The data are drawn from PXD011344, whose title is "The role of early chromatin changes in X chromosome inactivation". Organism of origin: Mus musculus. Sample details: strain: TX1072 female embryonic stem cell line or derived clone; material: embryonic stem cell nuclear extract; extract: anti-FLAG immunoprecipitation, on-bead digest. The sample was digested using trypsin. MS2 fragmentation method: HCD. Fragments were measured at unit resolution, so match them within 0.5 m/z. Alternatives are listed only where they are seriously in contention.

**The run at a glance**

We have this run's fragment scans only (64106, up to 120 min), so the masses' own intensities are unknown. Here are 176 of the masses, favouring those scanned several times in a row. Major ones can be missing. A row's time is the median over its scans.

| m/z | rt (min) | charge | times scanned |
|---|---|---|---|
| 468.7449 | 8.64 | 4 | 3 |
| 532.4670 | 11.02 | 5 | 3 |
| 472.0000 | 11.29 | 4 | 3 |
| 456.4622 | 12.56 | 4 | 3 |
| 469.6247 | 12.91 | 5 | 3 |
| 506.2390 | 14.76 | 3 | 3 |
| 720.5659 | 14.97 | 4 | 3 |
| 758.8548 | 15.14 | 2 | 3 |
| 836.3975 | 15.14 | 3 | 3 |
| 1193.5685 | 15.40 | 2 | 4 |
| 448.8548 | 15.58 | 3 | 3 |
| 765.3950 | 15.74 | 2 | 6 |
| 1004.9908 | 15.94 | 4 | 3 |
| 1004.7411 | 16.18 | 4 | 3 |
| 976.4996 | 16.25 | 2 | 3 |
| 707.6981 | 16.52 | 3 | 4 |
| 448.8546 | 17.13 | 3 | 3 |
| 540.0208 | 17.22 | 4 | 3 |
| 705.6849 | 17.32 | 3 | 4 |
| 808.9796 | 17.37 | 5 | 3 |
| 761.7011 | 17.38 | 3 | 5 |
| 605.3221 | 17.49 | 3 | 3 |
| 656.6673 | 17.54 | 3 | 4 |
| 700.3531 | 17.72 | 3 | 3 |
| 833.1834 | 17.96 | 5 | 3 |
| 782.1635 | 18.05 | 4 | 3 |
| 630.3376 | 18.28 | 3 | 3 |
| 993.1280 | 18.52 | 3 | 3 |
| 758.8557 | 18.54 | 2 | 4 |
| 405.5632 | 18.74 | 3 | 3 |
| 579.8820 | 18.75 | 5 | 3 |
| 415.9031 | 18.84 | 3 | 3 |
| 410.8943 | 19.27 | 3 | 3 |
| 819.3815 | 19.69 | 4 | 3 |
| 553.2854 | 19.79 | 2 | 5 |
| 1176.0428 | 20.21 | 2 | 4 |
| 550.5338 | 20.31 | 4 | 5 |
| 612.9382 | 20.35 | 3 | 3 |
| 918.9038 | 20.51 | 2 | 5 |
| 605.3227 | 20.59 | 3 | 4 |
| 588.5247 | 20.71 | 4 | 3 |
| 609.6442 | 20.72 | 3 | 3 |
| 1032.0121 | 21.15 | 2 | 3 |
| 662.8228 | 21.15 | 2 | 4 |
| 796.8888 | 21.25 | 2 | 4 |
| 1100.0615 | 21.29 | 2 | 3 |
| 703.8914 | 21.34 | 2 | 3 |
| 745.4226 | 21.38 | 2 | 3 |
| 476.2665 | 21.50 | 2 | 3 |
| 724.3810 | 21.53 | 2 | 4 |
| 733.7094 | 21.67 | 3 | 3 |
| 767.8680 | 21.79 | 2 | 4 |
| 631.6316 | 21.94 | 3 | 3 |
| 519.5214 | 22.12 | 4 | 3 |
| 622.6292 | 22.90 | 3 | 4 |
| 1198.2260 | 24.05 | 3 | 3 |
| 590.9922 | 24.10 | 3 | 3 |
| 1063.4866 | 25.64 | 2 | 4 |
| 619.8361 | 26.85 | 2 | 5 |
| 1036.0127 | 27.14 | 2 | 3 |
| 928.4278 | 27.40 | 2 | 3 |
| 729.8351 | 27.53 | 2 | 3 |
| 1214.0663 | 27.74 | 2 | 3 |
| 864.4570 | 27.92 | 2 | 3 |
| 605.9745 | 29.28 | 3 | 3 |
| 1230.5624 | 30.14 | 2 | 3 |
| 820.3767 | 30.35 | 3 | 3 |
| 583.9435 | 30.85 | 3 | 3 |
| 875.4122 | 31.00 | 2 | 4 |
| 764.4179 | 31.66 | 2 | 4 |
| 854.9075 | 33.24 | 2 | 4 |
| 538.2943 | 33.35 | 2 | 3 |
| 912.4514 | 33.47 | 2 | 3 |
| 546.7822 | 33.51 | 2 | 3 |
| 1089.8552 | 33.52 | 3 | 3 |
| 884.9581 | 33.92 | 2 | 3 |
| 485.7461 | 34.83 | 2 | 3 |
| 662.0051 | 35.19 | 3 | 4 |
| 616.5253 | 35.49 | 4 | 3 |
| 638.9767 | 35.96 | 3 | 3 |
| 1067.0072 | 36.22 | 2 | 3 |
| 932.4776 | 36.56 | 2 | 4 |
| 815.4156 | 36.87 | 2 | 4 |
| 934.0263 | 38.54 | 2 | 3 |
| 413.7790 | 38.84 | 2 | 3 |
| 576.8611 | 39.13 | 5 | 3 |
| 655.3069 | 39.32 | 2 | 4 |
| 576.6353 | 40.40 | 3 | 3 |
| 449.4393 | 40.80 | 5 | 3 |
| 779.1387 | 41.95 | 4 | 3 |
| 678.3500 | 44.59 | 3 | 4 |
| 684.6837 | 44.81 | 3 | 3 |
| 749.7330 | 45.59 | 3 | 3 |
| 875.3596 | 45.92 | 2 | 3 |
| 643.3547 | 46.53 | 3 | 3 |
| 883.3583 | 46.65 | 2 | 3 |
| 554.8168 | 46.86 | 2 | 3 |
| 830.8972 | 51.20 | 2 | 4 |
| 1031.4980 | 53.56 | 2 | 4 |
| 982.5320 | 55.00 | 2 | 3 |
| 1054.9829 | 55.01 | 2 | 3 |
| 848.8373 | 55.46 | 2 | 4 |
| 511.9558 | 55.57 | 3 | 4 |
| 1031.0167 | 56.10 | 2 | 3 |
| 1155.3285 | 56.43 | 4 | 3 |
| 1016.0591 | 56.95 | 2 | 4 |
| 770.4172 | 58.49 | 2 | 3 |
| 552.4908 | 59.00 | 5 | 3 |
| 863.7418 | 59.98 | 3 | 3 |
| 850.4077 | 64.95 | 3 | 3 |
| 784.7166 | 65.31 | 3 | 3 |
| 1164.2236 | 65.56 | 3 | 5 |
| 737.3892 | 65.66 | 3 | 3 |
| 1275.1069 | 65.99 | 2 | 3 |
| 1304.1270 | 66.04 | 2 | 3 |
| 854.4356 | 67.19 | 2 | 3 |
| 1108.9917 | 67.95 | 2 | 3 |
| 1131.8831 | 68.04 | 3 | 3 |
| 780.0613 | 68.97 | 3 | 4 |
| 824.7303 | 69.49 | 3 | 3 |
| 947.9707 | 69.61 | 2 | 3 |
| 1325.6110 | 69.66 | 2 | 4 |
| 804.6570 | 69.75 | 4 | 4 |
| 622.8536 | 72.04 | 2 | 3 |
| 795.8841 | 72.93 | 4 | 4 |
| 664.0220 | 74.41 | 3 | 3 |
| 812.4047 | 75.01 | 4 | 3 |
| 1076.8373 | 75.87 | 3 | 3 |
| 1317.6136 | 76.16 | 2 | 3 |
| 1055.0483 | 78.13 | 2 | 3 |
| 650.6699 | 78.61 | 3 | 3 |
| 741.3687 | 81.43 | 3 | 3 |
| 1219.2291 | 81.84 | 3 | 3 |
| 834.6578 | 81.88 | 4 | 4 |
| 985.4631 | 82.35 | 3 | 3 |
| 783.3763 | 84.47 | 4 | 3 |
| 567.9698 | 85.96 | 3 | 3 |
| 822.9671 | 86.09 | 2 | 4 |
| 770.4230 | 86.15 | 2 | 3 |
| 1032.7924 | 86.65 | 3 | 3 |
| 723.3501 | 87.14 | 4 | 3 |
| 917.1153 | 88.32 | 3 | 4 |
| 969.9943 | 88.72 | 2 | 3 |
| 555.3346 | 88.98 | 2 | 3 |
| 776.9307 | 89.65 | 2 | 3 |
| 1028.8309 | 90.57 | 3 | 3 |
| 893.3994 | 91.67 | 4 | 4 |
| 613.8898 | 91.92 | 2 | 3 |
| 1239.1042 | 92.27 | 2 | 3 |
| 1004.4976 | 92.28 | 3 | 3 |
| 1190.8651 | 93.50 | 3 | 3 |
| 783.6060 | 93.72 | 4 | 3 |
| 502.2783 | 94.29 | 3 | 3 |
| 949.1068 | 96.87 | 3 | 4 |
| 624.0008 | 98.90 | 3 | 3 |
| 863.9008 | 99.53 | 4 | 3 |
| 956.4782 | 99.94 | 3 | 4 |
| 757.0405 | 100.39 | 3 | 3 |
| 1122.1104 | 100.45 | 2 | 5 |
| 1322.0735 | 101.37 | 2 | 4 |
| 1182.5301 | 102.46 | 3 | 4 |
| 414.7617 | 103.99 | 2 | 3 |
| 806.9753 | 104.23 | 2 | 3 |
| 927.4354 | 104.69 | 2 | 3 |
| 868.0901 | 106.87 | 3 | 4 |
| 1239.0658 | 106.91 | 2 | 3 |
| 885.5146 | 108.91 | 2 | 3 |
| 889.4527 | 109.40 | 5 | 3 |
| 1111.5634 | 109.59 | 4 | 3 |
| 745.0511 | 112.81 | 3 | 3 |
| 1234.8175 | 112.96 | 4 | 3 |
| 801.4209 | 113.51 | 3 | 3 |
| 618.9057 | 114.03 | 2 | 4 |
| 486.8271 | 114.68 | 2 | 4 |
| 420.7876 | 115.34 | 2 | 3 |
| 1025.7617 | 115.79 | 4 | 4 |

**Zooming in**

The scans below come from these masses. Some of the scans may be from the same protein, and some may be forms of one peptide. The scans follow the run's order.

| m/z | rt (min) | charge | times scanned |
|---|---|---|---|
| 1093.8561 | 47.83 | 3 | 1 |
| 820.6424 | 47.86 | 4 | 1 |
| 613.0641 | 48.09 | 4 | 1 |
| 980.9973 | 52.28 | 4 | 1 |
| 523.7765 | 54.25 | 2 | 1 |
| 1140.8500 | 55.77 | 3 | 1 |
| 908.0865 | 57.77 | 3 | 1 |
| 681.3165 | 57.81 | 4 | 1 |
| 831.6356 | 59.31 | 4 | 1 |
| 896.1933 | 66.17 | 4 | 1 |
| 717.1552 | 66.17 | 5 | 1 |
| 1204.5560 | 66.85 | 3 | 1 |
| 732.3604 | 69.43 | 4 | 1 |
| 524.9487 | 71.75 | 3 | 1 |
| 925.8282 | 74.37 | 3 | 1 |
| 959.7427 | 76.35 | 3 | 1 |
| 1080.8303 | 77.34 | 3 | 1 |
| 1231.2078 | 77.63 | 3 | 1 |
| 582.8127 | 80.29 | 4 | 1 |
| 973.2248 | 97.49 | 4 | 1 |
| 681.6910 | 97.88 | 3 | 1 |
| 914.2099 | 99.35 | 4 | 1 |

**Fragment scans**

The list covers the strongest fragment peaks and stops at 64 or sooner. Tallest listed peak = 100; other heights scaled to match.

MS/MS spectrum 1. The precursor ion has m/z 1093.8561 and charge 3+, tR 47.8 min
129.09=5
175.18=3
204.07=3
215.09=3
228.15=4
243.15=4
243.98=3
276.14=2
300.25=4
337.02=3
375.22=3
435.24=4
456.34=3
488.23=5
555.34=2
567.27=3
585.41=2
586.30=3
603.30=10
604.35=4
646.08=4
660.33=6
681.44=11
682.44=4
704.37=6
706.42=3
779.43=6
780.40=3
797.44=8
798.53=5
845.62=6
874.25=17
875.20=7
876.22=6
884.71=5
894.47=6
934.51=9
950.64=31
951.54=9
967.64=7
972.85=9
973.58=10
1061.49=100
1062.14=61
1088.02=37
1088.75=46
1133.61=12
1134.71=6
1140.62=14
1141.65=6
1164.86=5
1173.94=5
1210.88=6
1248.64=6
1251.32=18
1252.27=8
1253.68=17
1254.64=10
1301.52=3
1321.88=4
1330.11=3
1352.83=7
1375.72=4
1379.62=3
Matched peaks:
175.18	y(1)
204.07	y(3)++
228.15	b(2)
276.14	y(2)
456.34	b(4)
567.27	y(11)++
585.41	y(5)-H2O
586.30	y(5)-NH3
603.30	y(5)
604.35	y(5) isotope
681.44	b(6)-H3PO4
682.44	b(6)-H3PO4 isotope
704.37	y(6)
779.43	b(6)
950.64	b(17)++
967.64	b(18)-H3PO4++
1061.49	precursor-H3PO4+++
1088.02	precursor-H2O+++
1133.61	y(11)
1134.71	y(11) isotope
1248.64	y(12)
1251.32	y(24)++
1301.52	b(12)
1330.11	b(25)-H2O++
1379.62	y(13)
ID: VQVERS(ph)PGGTPLNNKENMDTGTGLTPVMTR - 80%; else VQVERSPGGT(ph)PLNNKENMDTGTGLTPVMTR - 10%
From: Proline-rich protein 11 (Prr11, Q8BHE0)

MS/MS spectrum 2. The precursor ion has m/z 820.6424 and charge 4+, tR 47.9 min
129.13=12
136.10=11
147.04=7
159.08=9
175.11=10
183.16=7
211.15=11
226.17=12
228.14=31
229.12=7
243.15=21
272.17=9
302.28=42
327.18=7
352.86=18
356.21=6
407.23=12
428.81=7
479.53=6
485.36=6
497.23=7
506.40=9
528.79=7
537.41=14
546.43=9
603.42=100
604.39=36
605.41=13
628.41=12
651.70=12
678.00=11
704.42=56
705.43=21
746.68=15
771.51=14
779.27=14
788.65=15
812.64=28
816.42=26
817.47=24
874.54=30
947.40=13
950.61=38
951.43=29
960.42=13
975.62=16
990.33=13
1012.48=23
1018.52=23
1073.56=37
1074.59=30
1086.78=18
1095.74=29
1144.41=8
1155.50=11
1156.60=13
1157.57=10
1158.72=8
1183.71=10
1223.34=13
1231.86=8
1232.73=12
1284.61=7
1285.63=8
Matched peaks:
175.11	y(1)
211.15	b(2)-NH3
228.14	b(2)
302.28	y(5)++
327.18	b(3)
352.86	y(6)++
407.23	y(3)
428.81	y(8)-H2O++
497.23	b(10)-H3PO4++
506.40	y(4)
546.43	b(10)++
603.42	y(5)
604.39	y(5) isotope
704.42	y(6)
705.43	y(6) isotope
779.27	b(6)
817.47	y(7)
874.54	y(8)
975.62	y(9)
1018.52	y(28)+++
1073.56	b(10)-H2O
1074.59	b(10)-H2O isotope
1284.61	b(12)-NH3
1285.63	y(25)-H3PO4++
ID: VQVERS(ph)PGGTPLNNKENMDTGTGLTPVMTR - 80%; else VQVERSPGGT(ph)PLNNKENMDTGTGLTPVMTR - 15%
From: Proline-rich protein 11 (Prr11, Q8BHE0)

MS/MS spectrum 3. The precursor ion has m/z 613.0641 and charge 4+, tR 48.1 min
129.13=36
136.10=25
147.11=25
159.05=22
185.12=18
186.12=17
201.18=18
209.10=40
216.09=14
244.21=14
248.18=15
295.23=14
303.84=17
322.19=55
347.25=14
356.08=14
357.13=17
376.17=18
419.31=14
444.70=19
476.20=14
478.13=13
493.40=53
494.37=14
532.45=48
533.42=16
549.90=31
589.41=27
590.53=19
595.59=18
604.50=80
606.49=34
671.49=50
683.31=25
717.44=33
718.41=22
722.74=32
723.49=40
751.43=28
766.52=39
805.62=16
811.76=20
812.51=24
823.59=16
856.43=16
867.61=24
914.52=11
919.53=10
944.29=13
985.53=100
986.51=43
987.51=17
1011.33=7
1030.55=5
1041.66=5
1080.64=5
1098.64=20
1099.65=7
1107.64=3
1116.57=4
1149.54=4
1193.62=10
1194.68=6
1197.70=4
Matched peaks:
129.13	y(1)-H2O
147.11	y(1)
209.10	b(2)
248.18	y(2)
295.23	b(6)++
322.19	b(3)
376.17	y(7)++
419.31	b(4)
444.70	y(8)++
493.40	y(9)++
532.45	b(5)
533.42	b(5) isotope
589.41	b(6)
671.49	y(13)++
717.44	b(7)
722.74	y(14)++
751.43	y(7)
766.52	y(15)++
823.59	y(16)++
985.53	y(9)
986.51	y(9) isotope
1098.64	y(10)
1099.65	y(10) isotope
1197.70	y(11)
ID: AHLPLGQSNSCGSVLPHSLATMTK - 99%
From: Pleckstrin homology-like domain family B member 2 (Phldb2, Q8K1N2)

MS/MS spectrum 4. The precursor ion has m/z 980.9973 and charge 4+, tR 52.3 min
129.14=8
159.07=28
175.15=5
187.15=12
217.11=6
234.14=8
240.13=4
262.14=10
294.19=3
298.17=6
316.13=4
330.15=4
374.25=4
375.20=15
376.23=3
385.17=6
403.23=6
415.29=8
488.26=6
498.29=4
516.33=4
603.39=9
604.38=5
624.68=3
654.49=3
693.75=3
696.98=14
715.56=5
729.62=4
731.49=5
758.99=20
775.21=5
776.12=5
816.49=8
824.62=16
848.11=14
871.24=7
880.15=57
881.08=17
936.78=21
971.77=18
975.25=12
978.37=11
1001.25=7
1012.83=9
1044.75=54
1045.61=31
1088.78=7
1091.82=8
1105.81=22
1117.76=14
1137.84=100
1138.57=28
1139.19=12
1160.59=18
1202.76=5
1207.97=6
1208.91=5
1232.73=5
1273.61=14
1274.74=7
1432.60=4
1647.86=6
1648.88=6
Matched peaks:
175.15	y(1)
217.11	b(4)++
415.29	b(4)-H2O
603.39	y(6)-NH3
824.62	b(15)++ or b(22)+++
1105.81	b(20)++
1273.61	y(34)+++
1647.86	b(15)
1648.88	b(15) isotope
ID: THHGFLTNATKNPEVIGETYPYQYSVPVRGSSTLR isolated at M+1 - 40%; else THHGFLTNATKN(deam)PEVIGETYPYQYSVPVRGSSTLR - 5%
From: FRAS1-related extracellular matrix protein 2 (Frem2, Q6NVD0), if the peptide is right

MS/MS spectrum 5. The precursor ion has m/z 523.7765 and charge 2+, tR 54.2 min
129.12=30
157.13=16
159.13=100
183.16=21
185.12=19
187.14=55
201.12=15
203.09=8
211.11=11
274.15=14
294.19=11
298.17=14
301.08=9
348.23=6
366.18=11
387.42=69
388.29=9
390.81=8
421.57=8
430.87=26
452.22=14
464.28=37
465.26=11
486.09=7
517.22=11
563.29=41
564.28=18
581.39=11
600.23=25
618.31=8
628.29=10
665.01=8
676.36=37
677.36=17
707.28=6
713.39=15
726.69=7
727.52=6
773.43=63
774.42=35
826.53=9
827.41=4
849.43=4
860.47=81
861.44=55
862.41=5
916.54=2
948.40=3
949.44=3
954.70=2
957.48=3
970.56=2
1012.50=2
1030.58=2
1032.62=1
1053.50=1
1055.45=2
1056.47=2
Matched peaks:
157.13	y(1)-H2O
187.14	b(2)
274.15	b(3)
387.42	y(6)++
430.87	y(7)++
464.28	y(3)
465.26	y(3) isotope
563.29	y(4)
564.28	y(4) isotope
676.36	y(5)
677.36	y(5) isotope
773.43	y(6)
774.42	y(6) isotope
860.47	y(7)
861.44	y(7) isotope
ID: SVSPLVWCR - 99%
From: SLAIN motif-containing protein 2 (Slain2, Q8CI08)

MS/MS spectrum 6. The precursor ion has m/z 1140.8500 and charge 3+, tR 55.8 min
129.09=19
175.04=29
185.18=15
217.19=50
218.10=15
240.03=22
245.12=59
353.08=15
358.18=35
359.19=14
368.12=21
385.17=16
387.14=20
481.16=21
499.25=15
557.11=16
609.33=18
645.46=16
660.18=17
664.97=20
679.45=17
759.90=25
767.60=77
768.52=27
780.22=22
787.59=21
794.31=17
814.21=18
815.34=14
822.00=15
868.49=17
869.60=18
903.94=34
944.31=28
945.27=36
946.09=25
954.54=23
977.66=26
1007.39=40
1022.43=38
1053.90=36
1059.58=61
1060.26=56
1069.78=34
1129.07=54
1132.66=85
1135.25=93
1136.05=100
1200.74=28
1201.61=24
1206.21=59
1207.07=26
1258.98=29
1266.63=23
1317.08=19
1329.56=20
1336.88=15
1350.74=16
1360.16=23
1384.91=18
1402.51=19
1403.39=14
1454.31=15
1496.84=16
Matched peaks:
175.04	y(1)
217.19	a(2)
245.12	b(2)
358.18	b(3)
387.14	y(3)
499.25	y(4)-NH3 or b(5)-NH3
660.18	y(6)
664.97	y(12)++
787.59	y(15)++
822.00	y(16)-H2O++
1007.39	y(9)
1059.58	y(30)+++
1069.78	y(20)++
1200.74	y(22)++
1402.51	y(26)++
1496.84	y(28)++
ID: MLLASTSSDDFDRASYSGTSPSHSFISGEPDR - 90%
From: Pleckstrin homology-like domain family B member 2 (Phldb2, Q8K1N2)

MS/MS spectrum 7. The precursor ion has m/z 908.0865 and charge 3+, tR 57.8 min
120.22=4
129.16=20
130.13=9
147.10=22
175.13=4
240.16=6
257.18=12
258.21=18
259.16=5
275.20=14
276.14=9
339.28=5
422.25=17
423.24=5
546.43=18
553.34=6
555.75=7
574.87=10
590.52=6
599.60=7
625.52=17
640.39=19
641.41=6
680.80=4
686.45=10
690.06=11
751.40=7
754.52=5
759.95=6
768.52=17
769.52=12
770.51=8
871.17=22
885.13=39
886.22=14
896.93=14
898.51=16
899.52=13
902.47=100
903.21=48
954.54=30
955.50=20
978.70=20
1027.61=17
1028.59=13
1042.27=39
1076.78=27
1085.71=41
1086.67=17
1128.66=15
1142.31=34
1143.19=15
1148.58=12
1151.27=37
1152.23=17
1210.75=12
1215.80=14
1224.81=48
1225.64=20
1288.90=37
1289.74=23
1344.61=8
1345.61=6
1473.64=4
Matched peaks:
120.22	imm(F)
129.16	y(1)-H2O
147.10	y(1)
257.18	y(2)-H2O
258.21	y(2)-NH3
275.20	y(2)
422.25	y(3)
423.24	y(3) isotope
546.43	y(8)++
553.34	y(4)
574.87	y(9)++
590.52	b(15)+++
625.52	y(10)++
640.39	y(5)
641.41	y(5) isotope
680.80	y(11)-H2O++
690.06	y(11)++ or y(17)+++
754.52	y(12)++
768.52	y(6)
885.13	b(15)++
898.51	b(7)
902.47	precursor-H2O+++
954.54	y(7)
955.50	y(7) isotope
1027.61	b(8)
1028.59	b(8) isotope
1042.27	b(17)++
1076.78	b(18)-H2O++
1085.71	b(18)++
1128.66	b(9)
1142.31	b(19)-H2O++
1148.58	y(9)
1151.27	b(19)++
1215.80	b(20)-H2O++ or b(10)
1224.81	b(20)++
1288.90	b(21)++
1344.61	b(11)
1345.61	b(11) isotope
1473.64	b(12)
ID: ELQRELEETSEETGHWQSMFQK - 99%
From: Cingulin (Cgn, P59242)

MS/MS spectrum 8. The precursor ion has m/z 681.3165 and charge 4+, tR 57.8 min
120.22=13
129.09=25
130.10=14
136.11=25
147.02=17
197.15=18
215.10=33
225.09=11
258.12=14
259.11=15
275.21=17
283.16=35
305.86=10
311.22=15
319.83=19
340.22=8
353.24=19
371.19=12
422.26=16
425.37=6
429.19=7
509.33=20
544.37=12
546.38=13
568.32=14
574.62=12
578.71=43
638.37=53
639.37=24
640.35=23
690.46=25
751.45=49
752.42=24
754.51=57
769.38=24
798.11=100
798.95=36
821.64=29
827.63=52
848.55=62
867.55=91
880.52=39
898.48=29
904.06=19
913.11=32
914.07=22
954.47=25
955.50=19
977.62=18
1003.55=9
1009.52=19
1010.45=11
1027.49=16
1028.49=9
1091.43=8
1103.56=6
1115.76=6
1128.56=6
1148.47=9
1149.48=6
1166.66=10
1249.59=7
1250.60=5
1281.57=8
The same neutral mass as scan 7, at another charge and at about the same time. The peaks in common include scan 7's b(9), y(1), y(2), y(3), y(7), y(8)++, y(9) and y(12)++.
Matched peaks:
120.22	imm(F)
129.09	y(1)-H2O
147.02	y(1)
215.10	a(2)
225.09	b(2)-H2O
258.12	y(2)-NH3
275.21	y(2)
353.24	b(3)-H2O
371.19	b(3)
422.26	y(3)
509.33	b(4)-H2O
546.38	y(8)++
638.37	b(5)-H2O
751.45	b(6)-H2O or y(6)-NH3
754.51	y(12)++
769.38	b(6)
798.11	y(13)++
827.63	y(20)+++
848.55	y(14)++
880.52	b(7)-H2O
898.48	b(7)
904.06	y(15)-H2O++
913.11	y(15)++
954.47	y(7)
955.50	y(7) isotope
977.62	y(16)++
1009.52	b(8)-H2O
1010.45	b(8)-H2O isotope
1027.49	b(8)
1028.49	b(8) isotope
1091.43	y(8)
1128.56	b(9)
1148.47	y(9)
1149.48	y(9) isotope
1249.59	y(10)
1250.60	y(10) isotope
ID: ELQRELEETSEETGHWQSMFQK - 99%
From: Cingulin (Cgn, P59242)

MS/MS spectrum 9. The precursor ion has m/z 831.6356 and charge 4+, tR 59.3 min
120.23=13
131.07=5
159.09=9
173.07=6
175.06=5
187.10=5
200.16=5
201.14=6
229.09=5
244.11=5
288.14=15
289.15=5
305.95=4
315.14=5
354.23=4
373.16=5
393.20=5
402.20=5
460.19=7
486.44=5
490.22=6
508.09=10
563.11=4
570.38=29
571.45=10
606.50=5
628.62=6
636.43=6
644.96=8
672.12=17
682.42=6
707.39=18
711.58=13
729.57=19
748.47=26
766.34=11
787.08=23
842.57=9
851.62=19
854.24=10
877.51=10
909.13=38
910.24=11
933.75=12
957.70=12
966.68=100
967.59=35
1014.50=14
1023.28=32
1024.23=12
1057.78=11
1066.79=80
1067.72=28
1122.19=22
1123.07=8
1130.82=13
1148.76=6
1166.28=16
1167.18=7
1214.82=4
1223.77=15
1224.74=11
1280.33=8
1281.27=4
Matched peaks:
120.23	imm(F)
131.07	a(2)
159.09	b(2)
175.06	y(1)
288.14	b(3)-H2O
305.95	b(3)
354.23	y(6)++
393.20	b(4)
402.20	y(3)
490.22	b(5)-H2O
508.09	b(5) or y(9)++
570.38	y(5)
571.45	y(5) isotope
606.50	y(16)+++
628.62	y(11)++
636.43	b(6)
672.12	y(12)++
682.42	y(18)+++
707.39	y(6)
711.58	y(19)+++
729.57	y(13)++
787.08	y(14)++
842.57	y(15)-H2O++
851.62	y(15)++
877.51	y(8)
909.13	y(16)++
933.75	b(17)++ or y(25)-H2O+++
966.68	y(17)++
1014.50	y(9)
1023.28	y(18)++
1066.79	y(19)++
1130.82	y(20)++
1166.28	y(21)++
1223.77	y(22)++
1280.33	y(23)++
ID: GTFSDQELDAQSLDDEDDSLQHAVHPALNR - 99%
From: SLAIN motif-containing protein 2 (Slain2, Q8CI08)

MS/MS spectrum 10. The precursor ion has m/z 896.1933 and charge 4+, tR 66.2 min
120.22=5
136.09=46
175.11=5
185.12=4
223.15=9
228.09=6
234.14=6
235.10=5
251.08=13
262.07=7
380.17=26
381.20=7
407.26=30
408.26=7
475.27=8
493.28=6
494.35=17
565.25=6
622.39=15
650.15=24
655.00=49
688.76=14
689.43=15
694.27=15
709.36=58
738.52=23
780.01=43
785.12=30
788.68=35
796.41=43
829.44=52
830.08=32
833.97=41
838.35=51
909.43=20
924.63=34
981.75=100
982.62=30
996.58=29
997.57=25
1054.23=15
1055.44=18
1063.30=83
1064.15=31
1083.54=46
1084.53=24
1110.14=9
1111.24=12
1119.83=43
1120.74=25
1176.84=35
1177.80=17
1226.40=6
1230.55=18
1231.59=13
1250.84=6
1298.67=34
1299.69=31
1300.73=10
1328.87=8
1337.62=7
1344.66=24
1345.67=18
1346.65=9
Matched peaks:
120.22	imm(F)
136.09	imm(Y)
228.09	b(4)++
407.26	y(3)
408.26	y(3) isotope
494.35	y(4) or b(5)-H2O
565.25	y(5)
622.39	y(6)
655.00	b(18)+++
709.36	y(7)
785.12	b(21)+++
796.41	y(8)
830.08	y(23)+++
833.97	b(22)+++
909.43	y(9)
924.63	b(17)++
981.75	b(18)++
996.58	y(10)
1054.23	b(19)-H2O++
1063.30	b(19)++
1083.54	y(11)
1084.53	y(11) isotope
1119.83	b(20)++
1176.84	b(21)++
1230.55	y(12)
1337.62	b(24)++
1344.66	y(13)
1345.67	y(13) isotope
ID: RGQLGEKDLPHSLVDSDNYLNFSSLSSGASPYK - 99%
From: Pleckstrin homology-like domain family B member 2 (Phldb2, Q8K1N2)

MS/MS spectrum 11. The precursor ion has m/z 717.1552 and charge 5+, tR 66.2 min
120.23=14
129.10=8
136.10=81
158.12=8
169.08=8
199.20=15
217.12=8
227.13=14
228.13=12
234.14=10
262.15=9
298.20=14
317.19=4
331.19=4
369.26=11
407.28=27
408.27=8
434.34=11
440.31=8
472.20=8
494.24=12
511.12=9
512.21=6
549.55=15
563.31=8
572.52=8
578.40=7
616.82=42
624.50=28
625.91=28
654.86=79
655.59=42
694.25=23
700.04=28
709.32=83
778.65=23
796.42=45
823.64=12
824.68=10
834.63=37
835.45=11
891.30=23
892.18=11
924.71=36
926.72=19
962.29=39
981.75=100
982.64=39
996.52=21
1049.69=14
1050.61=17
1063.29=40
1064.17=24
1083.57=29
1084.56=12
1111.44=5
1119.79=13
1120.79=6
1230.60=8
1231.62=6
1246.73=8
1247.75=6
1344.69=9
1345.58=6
The same neutral mass as scan 10, in a different charge state and at about the same time. The peaks in common include scan 10's b(20)++, y(3), y(7), y(8), y(10), y(11), y(12) and y(13).
Matched peaks:
120.23	imm(F)
129.10	a(1) or y(1)-H2O
136.10	imm(Y)
407.28	y(3)
408.27	y(3) isotope
494.24	y(4)
578.40	b(16)+++
616.82	b(17)+++ or b(11)++
654.86	b(18)+++
709.32	y(7)
796.42	y(8)
823.64	b(15)++
924.71	b(17)++
981.75	b(18)++
996.52	y(10)
1063.29	b(19)++
1083.57	y(11)
1084.56	y(11) isotope
1119.79	b(20)++
1230.60	y(12)
1344.69	y(13)
1345.58	y(13) isotope
ID: RGQLGEKDLPHSLVDSDNYLNFSSLSSGASPYK - 99%
From: Pleckstrin homology-like domain family B member 2 (Phldb2, Q8K1N2)

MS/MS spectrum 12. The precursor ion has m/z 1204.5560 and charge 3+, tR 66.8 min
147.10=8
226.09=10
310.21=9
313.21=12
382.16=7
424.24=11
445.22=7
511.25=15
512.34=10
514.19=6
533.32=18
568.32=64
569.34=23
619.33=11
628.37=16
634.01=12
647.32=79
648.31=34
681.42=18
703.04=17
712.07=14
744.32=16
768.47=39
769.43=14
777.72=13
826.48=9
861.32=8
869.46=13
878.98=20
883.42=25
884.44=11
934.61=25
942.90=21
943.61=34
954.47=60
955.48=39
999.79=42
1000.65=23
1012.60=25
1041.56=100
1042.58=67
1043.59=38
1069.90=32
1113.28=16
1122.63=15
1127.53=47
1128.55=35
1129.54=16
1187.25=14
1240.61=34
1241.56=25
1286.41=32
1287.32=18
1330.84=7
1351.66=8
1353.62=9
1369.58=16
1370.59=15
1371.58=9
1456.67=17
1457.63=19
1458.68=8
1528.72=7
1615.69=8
Matched peaks:
147.10	y(1) or a(2)
310.21	y(2)
424.24	y(3)
511.25	y(4)
533.32	b(5)
568.32	y(5)
569.34	y(5) isotope
619.33	a(6)
634.01	b(12)++
647.32	b(6)
648.31	b(6) isotope
681.42	y(6)
744.32	b(7)
768.47	y(7)
769.43	y(7) isotope
777.72	b(15)++
869.46	b(17)-H2O++
883.42	y(8)
884.44	y(8) isotope
942.90	b(18)++
954.47	b(9)
955.48	b(9) isotope
999.79	b(19)++
1012.60	y(9)
1041.56	b(10)
1042.58	b(10) isotope
1113.28	b(22)-H2O++
1127.53	y(10)
1128.55	y(10) isotope
1240.61	y(11)
1241.56	y(11) isotope
1286.41	y(24)++
1351.66	y(12)-H2O
1353.62	b(13)
1369.58	y(12)
1370.59	y(12) isotope
1456.67	y(13)
ID: SSSDRNPPLSPQSSIDSELSASELDEDSIGSNYK - 99%
From: SLAIN motif-containing protein 2 (Slain2, Q8CI08)

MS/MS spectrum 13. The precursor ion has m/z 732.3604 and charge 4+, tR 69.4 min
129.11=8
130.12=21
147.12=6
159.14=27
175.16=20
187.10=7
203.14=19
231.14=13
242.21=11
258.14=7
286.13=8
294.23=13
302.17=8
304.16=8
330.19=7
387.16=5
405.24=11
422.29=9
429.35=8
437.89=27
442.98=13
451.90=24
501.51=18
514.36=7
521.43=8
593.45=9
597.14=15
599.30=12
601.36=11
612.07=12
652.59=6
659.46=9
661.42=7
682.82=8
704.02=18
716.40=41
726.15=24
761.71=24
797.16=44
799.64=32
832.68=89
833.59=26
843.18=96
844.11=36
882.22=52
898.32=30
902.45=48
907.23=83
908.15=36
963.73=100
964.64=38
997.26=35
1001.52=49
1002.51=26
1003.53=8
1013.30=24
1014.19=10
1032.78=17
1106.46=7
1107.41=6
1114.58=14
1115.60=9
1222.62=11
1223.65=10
Matched peaks:
129.11	y(1)-H2O
130.12	y(1)-NH3
147.12	y(1)
159.14	imm(W)
294.23	y(2)
405.24	y(3)-NH3
422.29	y(3)
451.90	b(7)++
501.51	b(8)++
521.43	y(4)
597.14	y(10)++
601.36	b(5)
661.42	y(11)++
716.40	b(6)
726.15	y(12)++
799.64	y(13)++
843.18	y(14)++
902.45	b(7)
907.23	y(15)++
963.73	y(16)++
1001.52	b(8)
1002.51	b(8) isotope
1013.30	y(17)++
1106.46	y(18)++
1114.58	b(9)
1115.60	b(9) isotope
ID: SRQTQDWVLQSFEETRDPAMVQFK - 99%
From: Cingulin (Cgn, P59242)

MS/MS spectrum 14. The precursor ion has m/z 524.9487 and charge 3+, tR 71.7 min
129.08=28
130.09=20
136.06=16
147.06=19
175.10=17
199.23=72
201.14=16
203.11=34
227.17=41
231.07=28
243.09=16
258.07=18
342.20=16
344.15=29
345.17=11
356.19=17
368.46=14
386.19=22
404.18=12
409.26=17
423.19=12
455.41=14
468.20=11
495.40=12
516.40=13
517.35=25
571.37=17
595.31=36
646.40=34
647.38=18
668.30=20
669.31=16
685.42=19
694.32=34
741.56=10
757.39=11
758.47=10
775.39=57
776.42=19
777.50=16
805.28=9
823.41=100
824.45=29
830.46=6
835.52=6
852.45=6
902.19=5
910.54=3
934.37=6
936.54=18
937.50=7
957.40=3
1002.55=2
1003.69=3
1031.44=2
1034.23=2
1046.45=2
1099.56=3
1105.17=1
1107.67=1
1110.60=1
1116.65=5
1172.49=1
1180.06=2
Matched peaks:
129.08	y(1)-H2O
147.06	y(1)
203.11	a(2)
231.07	b(2)
258.07	y(2)-NH3
344.15	b(3)
386.19	y(3)-H2O
404.18	y(3)
455.41	b(8)-H2O++
517.35	y(4)
571.37	b(5)
646.40	y(5)
647.38	y(5) isotope
685.42	b(6)
757.39	y(6)-H2O
775.39	y(6)
776.42	y(6) isotope
910.54	b(8)-NH3
1002.55	y(8)
1099.56	y(9)-NH3
1116.65	y(9)
ID: MVILNNLEELEQK - 99%
From: Pleckstrin homology-like domain family B member 2 (Phldb2, Q8K1N2)

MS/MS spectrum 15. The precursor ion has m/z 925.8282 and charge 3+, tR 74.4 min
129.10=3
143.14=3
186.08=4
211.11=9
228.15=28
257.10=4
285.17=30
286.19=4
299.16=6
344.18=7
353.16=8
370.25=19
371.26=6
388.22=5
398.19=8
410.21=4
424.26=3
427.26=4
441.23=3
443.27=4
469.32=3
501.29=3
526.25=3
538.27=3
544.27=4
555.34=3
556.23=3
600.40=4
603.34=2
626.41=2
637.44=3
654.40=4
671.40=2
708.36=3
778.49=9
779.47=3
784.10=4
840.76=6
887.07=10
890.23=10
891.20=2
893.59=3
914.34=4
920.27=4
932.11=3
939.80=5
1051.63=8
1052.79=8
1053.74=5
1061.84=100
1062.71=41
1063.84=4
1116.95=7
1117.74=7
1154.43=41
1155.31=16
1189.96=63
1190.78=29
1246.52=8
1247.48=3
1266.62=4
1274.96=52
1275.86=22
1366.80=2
Matched peaks:
129.10	y(1)-H2O
211.11	b(2)-NH3
228.15	b(2)
257.10	a(3)
285.17	b(3)
370.25	y(3)-H2O or a(4)
388.22	y(3)
398.19	b(4)
544.27	y(5)
626.41	a(7)
637.44	b(7)-NH3
654.40	b(7)
778.49	y(7)
779.47	y(7) isotope
784.10	y(15)++
887.07	y(26)-H2O+++
890.23	y(17)++
893.59	y(8)
1051.63	y(10)
1061.84	y(20)++
1154.43	y(22)++
1189.96	y(23)++
1274.96	y(25)++
ID: VQGIAGQPFVVLNSGEKGTDSFGVQIK - 99%
From: Cingulin (Cgn, P59242)

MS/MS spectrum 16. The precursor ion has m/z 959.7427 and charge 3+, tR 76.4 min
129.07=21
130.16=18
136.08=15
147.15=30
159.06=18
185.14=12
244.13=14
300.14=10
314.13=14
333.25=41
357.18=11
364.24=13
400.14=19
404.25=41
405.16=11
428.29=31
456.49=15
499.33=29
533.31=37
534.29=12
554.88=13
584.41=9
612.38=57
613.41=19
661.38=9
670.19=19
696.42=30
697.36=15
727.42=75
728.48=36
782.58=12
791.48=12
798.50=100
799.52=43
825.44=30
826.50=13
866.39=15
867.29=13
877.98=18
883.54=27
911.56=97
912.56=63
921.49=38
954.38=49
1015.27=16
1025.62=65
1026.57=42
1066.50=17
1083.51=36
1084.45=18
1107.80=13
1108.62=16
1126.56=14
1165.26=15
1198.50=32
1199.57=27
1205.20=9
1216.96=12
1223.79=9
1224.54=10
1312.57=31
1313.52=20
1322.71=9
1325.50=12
Matched peaks: none
ID: unknown

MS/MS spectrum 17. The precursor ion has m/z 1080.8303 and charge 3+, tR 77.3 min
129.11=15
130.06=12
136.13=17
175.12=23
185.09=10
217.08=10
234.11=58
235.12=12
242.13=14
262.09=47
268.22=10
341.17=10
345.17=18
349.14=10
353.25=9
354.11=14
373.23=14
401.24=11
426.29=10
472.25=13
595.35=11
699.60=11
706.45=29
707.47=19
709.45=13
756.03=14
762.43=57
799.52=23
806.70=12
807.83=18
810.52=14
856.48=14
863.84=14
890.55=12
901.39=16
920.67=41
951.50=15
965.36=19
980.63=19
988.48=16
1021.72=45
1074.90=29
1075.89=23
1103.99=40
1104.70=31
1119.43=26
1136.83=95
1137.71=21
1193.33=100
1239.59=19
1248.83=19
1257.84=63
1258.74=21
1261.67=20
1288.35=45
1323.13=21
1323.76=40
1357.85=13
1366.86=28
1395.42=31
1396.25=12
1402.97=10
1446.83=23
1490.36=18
Matched peaks:
175.12	y(1)
234.11	a(2)
262.09	b(2)
349.14	b(3)
595.35	y(5)-NH3
699.60	y(12)++
709.45	y(6)
756.03	y(13)++
799.52	y(14)++
810.52	y(7)
856.48	b(8)
863.84	y(15)++
920.67	y(16)++
951.50	b(9)-H2O
1021.72	y(18)++
1074.90	precursor-H2O+++
1136.83	y(20)++
1193.33	y(21)++
1248.83	y(22)-H2O++
1257.84	y(22)++
1323.13	y(23)++
1357.85	y(24)-H2O++
1366.86	y(24)++
1395.42	y(25)++
1446.83	y(26)++
1490.36	y(27)++
ID: NFSCGSMELDDSDLESLRQSSETPQPVLR - 99%
From: Pleckstrin homology-like domain family B member 2 (Phldb2, Q8K1N2)

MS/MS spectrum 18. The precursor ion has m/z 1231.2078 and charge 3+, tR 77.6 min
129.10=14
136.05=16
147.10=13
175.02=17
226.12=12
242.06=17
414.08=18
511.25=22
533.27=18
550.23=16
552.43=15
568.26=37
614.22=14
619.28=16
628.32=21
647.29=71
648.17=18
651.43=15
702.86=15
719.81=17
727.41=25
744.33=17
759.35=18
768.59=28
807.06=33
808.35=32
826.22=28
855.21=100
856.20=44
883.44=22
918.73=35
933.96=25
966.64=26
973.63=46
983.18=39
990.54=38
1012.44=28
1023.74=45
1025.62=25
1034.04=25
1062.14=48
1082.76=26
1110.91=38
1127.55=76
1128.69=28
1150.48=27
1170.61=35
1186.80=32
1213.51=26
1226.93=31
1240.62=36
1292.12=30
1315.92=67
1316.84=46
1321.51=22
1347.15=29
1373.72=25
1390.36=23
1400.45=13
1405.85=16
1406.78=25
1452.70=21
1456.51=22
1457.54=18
Against scan 12, this peptide measures about 79.96 Da heavier. Recurring here: scan 12's b(6), b(7), y(4), y(5), y(8), y(9), y(10) and y(11). Moved by the same mass, divided by the ion's charge: scan 12's b(18)++ to 983.18.
Matched peaks:
129.10	y(1)-H2O
136.05	imm(Y)
147.10	y(1) or a(2)
175.02	b(2)
511.25	y(4)
533.27	b(5)
550.23	y(5)-H2O
568.26	y(5)
619.28	a(6)
647.29	b(6)
648.17	b(6) isotope
727.41	b(7)-NH3
744.33	b(7)
768.59	b(15)-H3PO4++ or y(7)
808.35	y(15)++ or b(15)-H2O++
826.22	b(16)-H3PO4++
883.44	y(8)
918.73	b(17)++
933.96	b(18)-H3PO4++
983.18	b(18)++
990.54	b(19)-H3PO4++
1012.44	y(9)
1034.04	b(20)-H3PO4++
1127.55	y(10)
1128.69	y(10) isotope
1226.93	b(23)++
1240.62	y(11)
ID: SSSDRNPPLS(ph)PQSSIDSELSASELDEDSIGSNYK - 65%; else SSSDRNPPLSPQSS(ph)IDSELSASELDEDSIGSNYK - 10%; else SSSDRNPPLSPQS(ph)SIDSELSASELDEDSIGSNYK - 10%; else SSSDRNPPLSPQSSIDS(ph)ELSASELDEDSIGSNYK - 10%
From: SLAIN motif-containing protein 2 (Slain2, Q8CI08)

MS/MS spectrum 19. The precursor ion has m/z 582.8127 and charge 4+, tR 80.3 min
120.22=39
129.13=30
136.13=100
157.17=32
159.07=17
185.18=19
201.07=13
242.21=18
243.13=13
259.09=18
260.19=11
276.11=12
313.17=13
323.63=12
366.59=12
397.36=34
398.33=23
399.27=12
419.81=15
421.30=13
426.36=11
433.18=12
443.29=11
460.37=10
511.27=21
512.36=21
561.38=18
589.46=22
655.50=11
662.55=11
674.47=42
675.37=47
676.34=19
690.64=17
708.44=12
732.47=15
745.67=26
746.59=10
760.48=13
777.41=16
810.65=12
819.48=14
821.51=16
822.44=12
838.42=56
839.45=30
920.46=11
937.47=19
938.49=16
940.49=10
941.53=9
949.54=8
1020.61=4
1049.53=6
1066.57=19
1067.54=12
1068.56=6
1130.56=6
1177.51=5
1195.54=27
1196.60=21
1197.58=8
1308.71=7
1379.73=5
Matched peaks:
120.22	imm(F)
129.13	y(1)-H2O
136.13	imm(Y)
242.21	b(2)
260.19	y(2)
397.36	y(3)
419.81	y(6)++
511.27	b(5) or b(9)++
512.36	y(4)
589.46	y(9)-H2O++
674.47	b(6)
675.37	y(5)
676.34	y(5) isotope
821.51	b(7)
838.42	y(6)
839.45	y(6) isotope
920.46	y(7)-NH3
937.47	y(7)
949.54	b(8)
1020.61	b(9)
1049.53	y(8)-NH3
1066.57	y(8)
1067.54	y(8) isotope
1177.51	y(9)-H2O
1195.54	y(9)
1196.60	y(9) isotope
1308.71	y(10)
1379.73	y(11)
ID: LKGVIYFQAIEEVYYDHLK - 99%
From: Pleckstrin homology-like domain family B member 2 (Phldb2, Q8K1N2)

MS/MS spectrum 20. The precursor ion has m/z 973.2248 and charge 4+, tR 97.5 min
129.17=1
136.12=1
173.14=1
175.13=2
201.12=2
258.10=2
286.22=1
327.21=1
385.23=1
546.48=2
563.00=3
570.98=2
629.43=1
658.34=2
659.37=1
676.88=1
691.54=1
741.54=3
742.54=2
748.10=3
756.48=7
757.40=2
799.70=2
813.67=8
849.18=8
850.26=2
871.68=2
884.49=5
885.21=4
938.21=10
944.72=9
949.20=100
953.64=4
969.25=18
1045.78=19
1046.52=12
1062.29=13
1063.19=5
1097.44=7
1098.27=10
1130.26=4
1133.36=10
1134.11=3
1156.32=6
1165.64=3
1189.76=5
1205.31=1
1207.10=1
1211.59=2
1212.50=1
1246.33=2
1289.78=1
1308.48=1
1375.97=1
Matched peaks:
563.00	y(9)++
658.34	b(6)-H3PO4
659.37	b(6)-H3PO4 isotope
813.67	b(14)++
849.18	b(15)++
884.49	b(16)++
949.20	precursor-H3PO4++++
1045.78	y(29)+++
1062.29	y(19)++
1097.44	y(20)++
1133.36	y(21)++
1156.32	b(23)-H3PO4++
1189.76	y(22)++
1246.33	y(23)++
ID: RTSS(ph)EDLRDATSLLAAGEGGLLDEVEPLRPDELER - 45%; else RTS(ph)SEDLRDATSLLAAGEGGLLDEVEPLRPDELER - 45%
From: SLAIN motif-containing protein 2 (Slain2, Q8CI08)

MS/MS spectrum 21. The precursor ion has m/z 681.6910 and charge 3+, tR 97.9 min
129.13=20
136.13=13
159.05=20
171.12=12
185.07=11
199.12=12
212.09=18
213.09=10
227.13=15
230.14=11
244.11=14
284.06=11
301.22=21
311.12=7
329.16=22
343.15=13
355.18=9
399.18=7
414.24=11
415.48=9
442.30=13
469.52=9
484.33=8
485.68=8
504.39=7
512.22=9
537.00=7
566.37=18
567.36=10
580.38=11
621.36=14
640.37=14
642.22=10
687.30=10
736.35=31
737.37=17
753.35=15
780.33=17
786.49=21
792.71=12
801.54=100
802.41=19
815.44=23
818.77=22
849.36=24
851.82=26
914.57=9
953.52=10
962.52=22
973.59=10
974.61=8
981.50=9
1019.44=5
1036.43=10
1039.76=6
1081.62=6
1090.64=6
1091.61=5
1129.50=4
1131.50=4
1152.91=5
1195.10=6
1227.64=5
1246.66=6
Matched peaks:
129.13	y(1)-H2O
212.09	b(3)-H2O
230.14	b(3)
301.22	a(4)
329.16	b(4)
414.24	a(5)
442.30	b(5)
537.00	y(9)-H2O++
621.36	y(5)
736.35	y(6)
753.35	y(13)++
801.54	y(14)++
849.36	y(7)
953.52	b(10)
962.52	y(8)
1081.62	b(11)
1090.64	y(9)
1091.61	y(9) isotope
ID: ASAVLPPTCIQLLDSSNWK - 99%
From: Cytoskeleton-associated protein 5 (Ckap5, A2AGT5)

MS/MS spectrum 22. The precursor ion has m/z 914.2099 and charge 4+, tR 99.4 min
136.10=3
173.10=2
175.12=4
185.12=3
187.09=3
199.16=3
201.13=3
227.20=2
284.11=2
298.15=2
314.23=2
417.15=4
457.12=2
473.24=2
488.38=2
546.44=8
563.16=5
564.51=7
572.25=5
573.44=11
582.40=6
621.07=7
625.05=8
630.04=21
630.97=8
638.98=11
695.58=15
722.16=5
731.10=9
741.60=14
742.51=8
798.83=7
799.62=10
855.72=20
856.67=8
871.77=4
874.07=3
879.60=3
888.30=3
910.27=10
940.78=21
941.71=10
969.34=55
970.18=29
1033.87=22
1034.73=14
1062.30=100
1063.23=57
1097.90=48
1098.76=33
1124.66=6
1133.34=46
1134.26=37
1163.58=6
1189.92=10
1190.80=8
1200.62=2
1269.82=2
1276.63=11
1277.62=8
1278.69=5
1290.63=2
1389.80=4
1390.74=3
Matched peaks:
175.12	y(1)
417.15	y(3)
488.38	b(9)++
546.44	y(4)
582.40	b(11)++
630.04	b(12)-H2O++
638.98	b(12)++
695.58	b(13)++
731.10	b(14)++
741.60	y(12)++
798.83	y(13)++
855.72	y(14)++
940.78	y(16)++
969.34	y(17)++
1033.87	y(18)++
1062.30	y(19)++
1097.90	y(20)++
1124.66	y(9)
1133.34	y(21)++
1163.58	b(11)
1189.92	y(22)++
1276.63	b(12)
1277.62	b(12) isotope
1389.80	b(13)
1390.74	b(13) isotope
ID: TSSEDLRDATSLLAAGEGGLLDEVEPLRPDELER - 99%
From: SLAIN motif-containing protein 2 (Slain2, Q8CI08)

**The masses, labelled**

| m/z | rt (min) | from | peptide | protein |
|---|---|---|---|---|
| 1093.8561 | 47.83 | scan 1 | VQVERS(ph)PGGTPLNNKENMDTGTGLTPVMTR (site uncertain) | Prr11 |
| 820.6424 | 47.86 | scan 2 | VQVERS(ph)PGGTPLNNKENMDTGTGLTPVMTR (site uncertain) | Prr11 |
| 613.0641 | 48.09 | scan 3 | AHLPLGQSNSCGSVLPHSLATMTK | Phldb2 |
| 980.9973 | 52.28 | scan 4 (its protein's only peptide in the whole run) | THHGFLTNATKNPEVIGETYPYQYSVPVRGSSTLR isolated at M+1 (only a guess) | Frem2, if the peptide is right (rests on one peptide) |
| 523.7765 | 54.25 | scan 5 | SVSPLVWCR | Slain2 |
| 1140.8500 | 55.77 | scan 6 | MLLASTSSDDFDRASYSGTSPSHSFISGEPDR | Phldb2 |
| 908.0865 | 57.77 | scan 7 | ELQRELEETSEETGHWQSMFQK | Cgn |
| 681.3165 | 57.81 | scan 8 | ELQRELEETSEETGHWQSMFQK | Cgn |
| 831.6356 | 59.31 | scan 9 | GTFSDQELDAQSLDDEDDSLQHAVHPALNR | Slain2 |
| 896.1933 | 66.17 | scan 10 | RGQLGEKDLPHSLVDSDNYLNFSSLSSGASPYK | Phldb2 |
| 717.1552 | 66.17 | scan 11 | RGQLGEKDLPHSLVDSDNYLNFSSLSSGASPYK | Phldb2 |
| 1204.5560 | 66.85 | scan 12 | SSSDRNPPLSPQSSIDSELSASELDEDSIGSNYK | Slain2 |
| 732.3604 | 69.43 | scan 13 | SRQTQDWVLQSFEETRDPAMVQFK | Cgn |
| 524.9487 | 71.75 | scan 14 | MVILNNLEELEQK | Phldb2 |
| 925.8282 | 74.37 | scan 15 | VQGIAGQPFVVLNSGEKGTDSFGVQIK | Cgn |
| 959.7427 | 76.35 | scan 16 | unknown | - |
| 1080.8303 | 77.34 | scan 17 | NFSCGSMELDDSDLESLRQSSETPQPVLR | Phldb2 |
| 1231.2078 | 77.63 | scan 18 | SSSDRNPPLS(ph)PQSSIDSELSASELDEDSIGSNYK (site uncertain) | Slain2 |
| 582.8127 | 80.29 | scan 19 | LKGVIYFQAIEEVYYDHLK | Phldb2 |
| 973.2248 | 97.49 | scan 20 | RTSS(ph)EDLRDATSLLAAGEGGLLDEVEPLRPDELER (site uncertain) | Slain2 |
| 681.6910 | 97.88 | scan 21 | ASAVLPPTCIQLLDSSNWK | Ckap5 |
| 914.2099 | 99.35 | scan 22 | TSSEDLRDATSLLAAGEGGLLDEVEPLRPDELER | Slain2 |

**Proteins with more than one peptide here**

- Scans 3, 6, 10, 11, 14, 17 and 19: 6 peptides of Pleckstrin homology-like domain family B member 2 (Phldb2, Q8K1N2). These scans cover residues 282-314, 340-371, 378-406, 591-603, 921-944 and 1181-1199 of its 1249 residues.
- Scans 5, 9, 12, 18, 20 and 22: 5 peptides of SLAIN motif-containing protein 2 (Slain2, Q8CI08). These scans cover residues 85-119, 145-153, 239-272 and 313-342 of its 581 residues.
- Scans 7, 8, 13 and 15: 3 peptides of Cingulin (Cgn, P59242). These scans cover residues 51-77, 258-281 and 544-565 of its 1191 residues.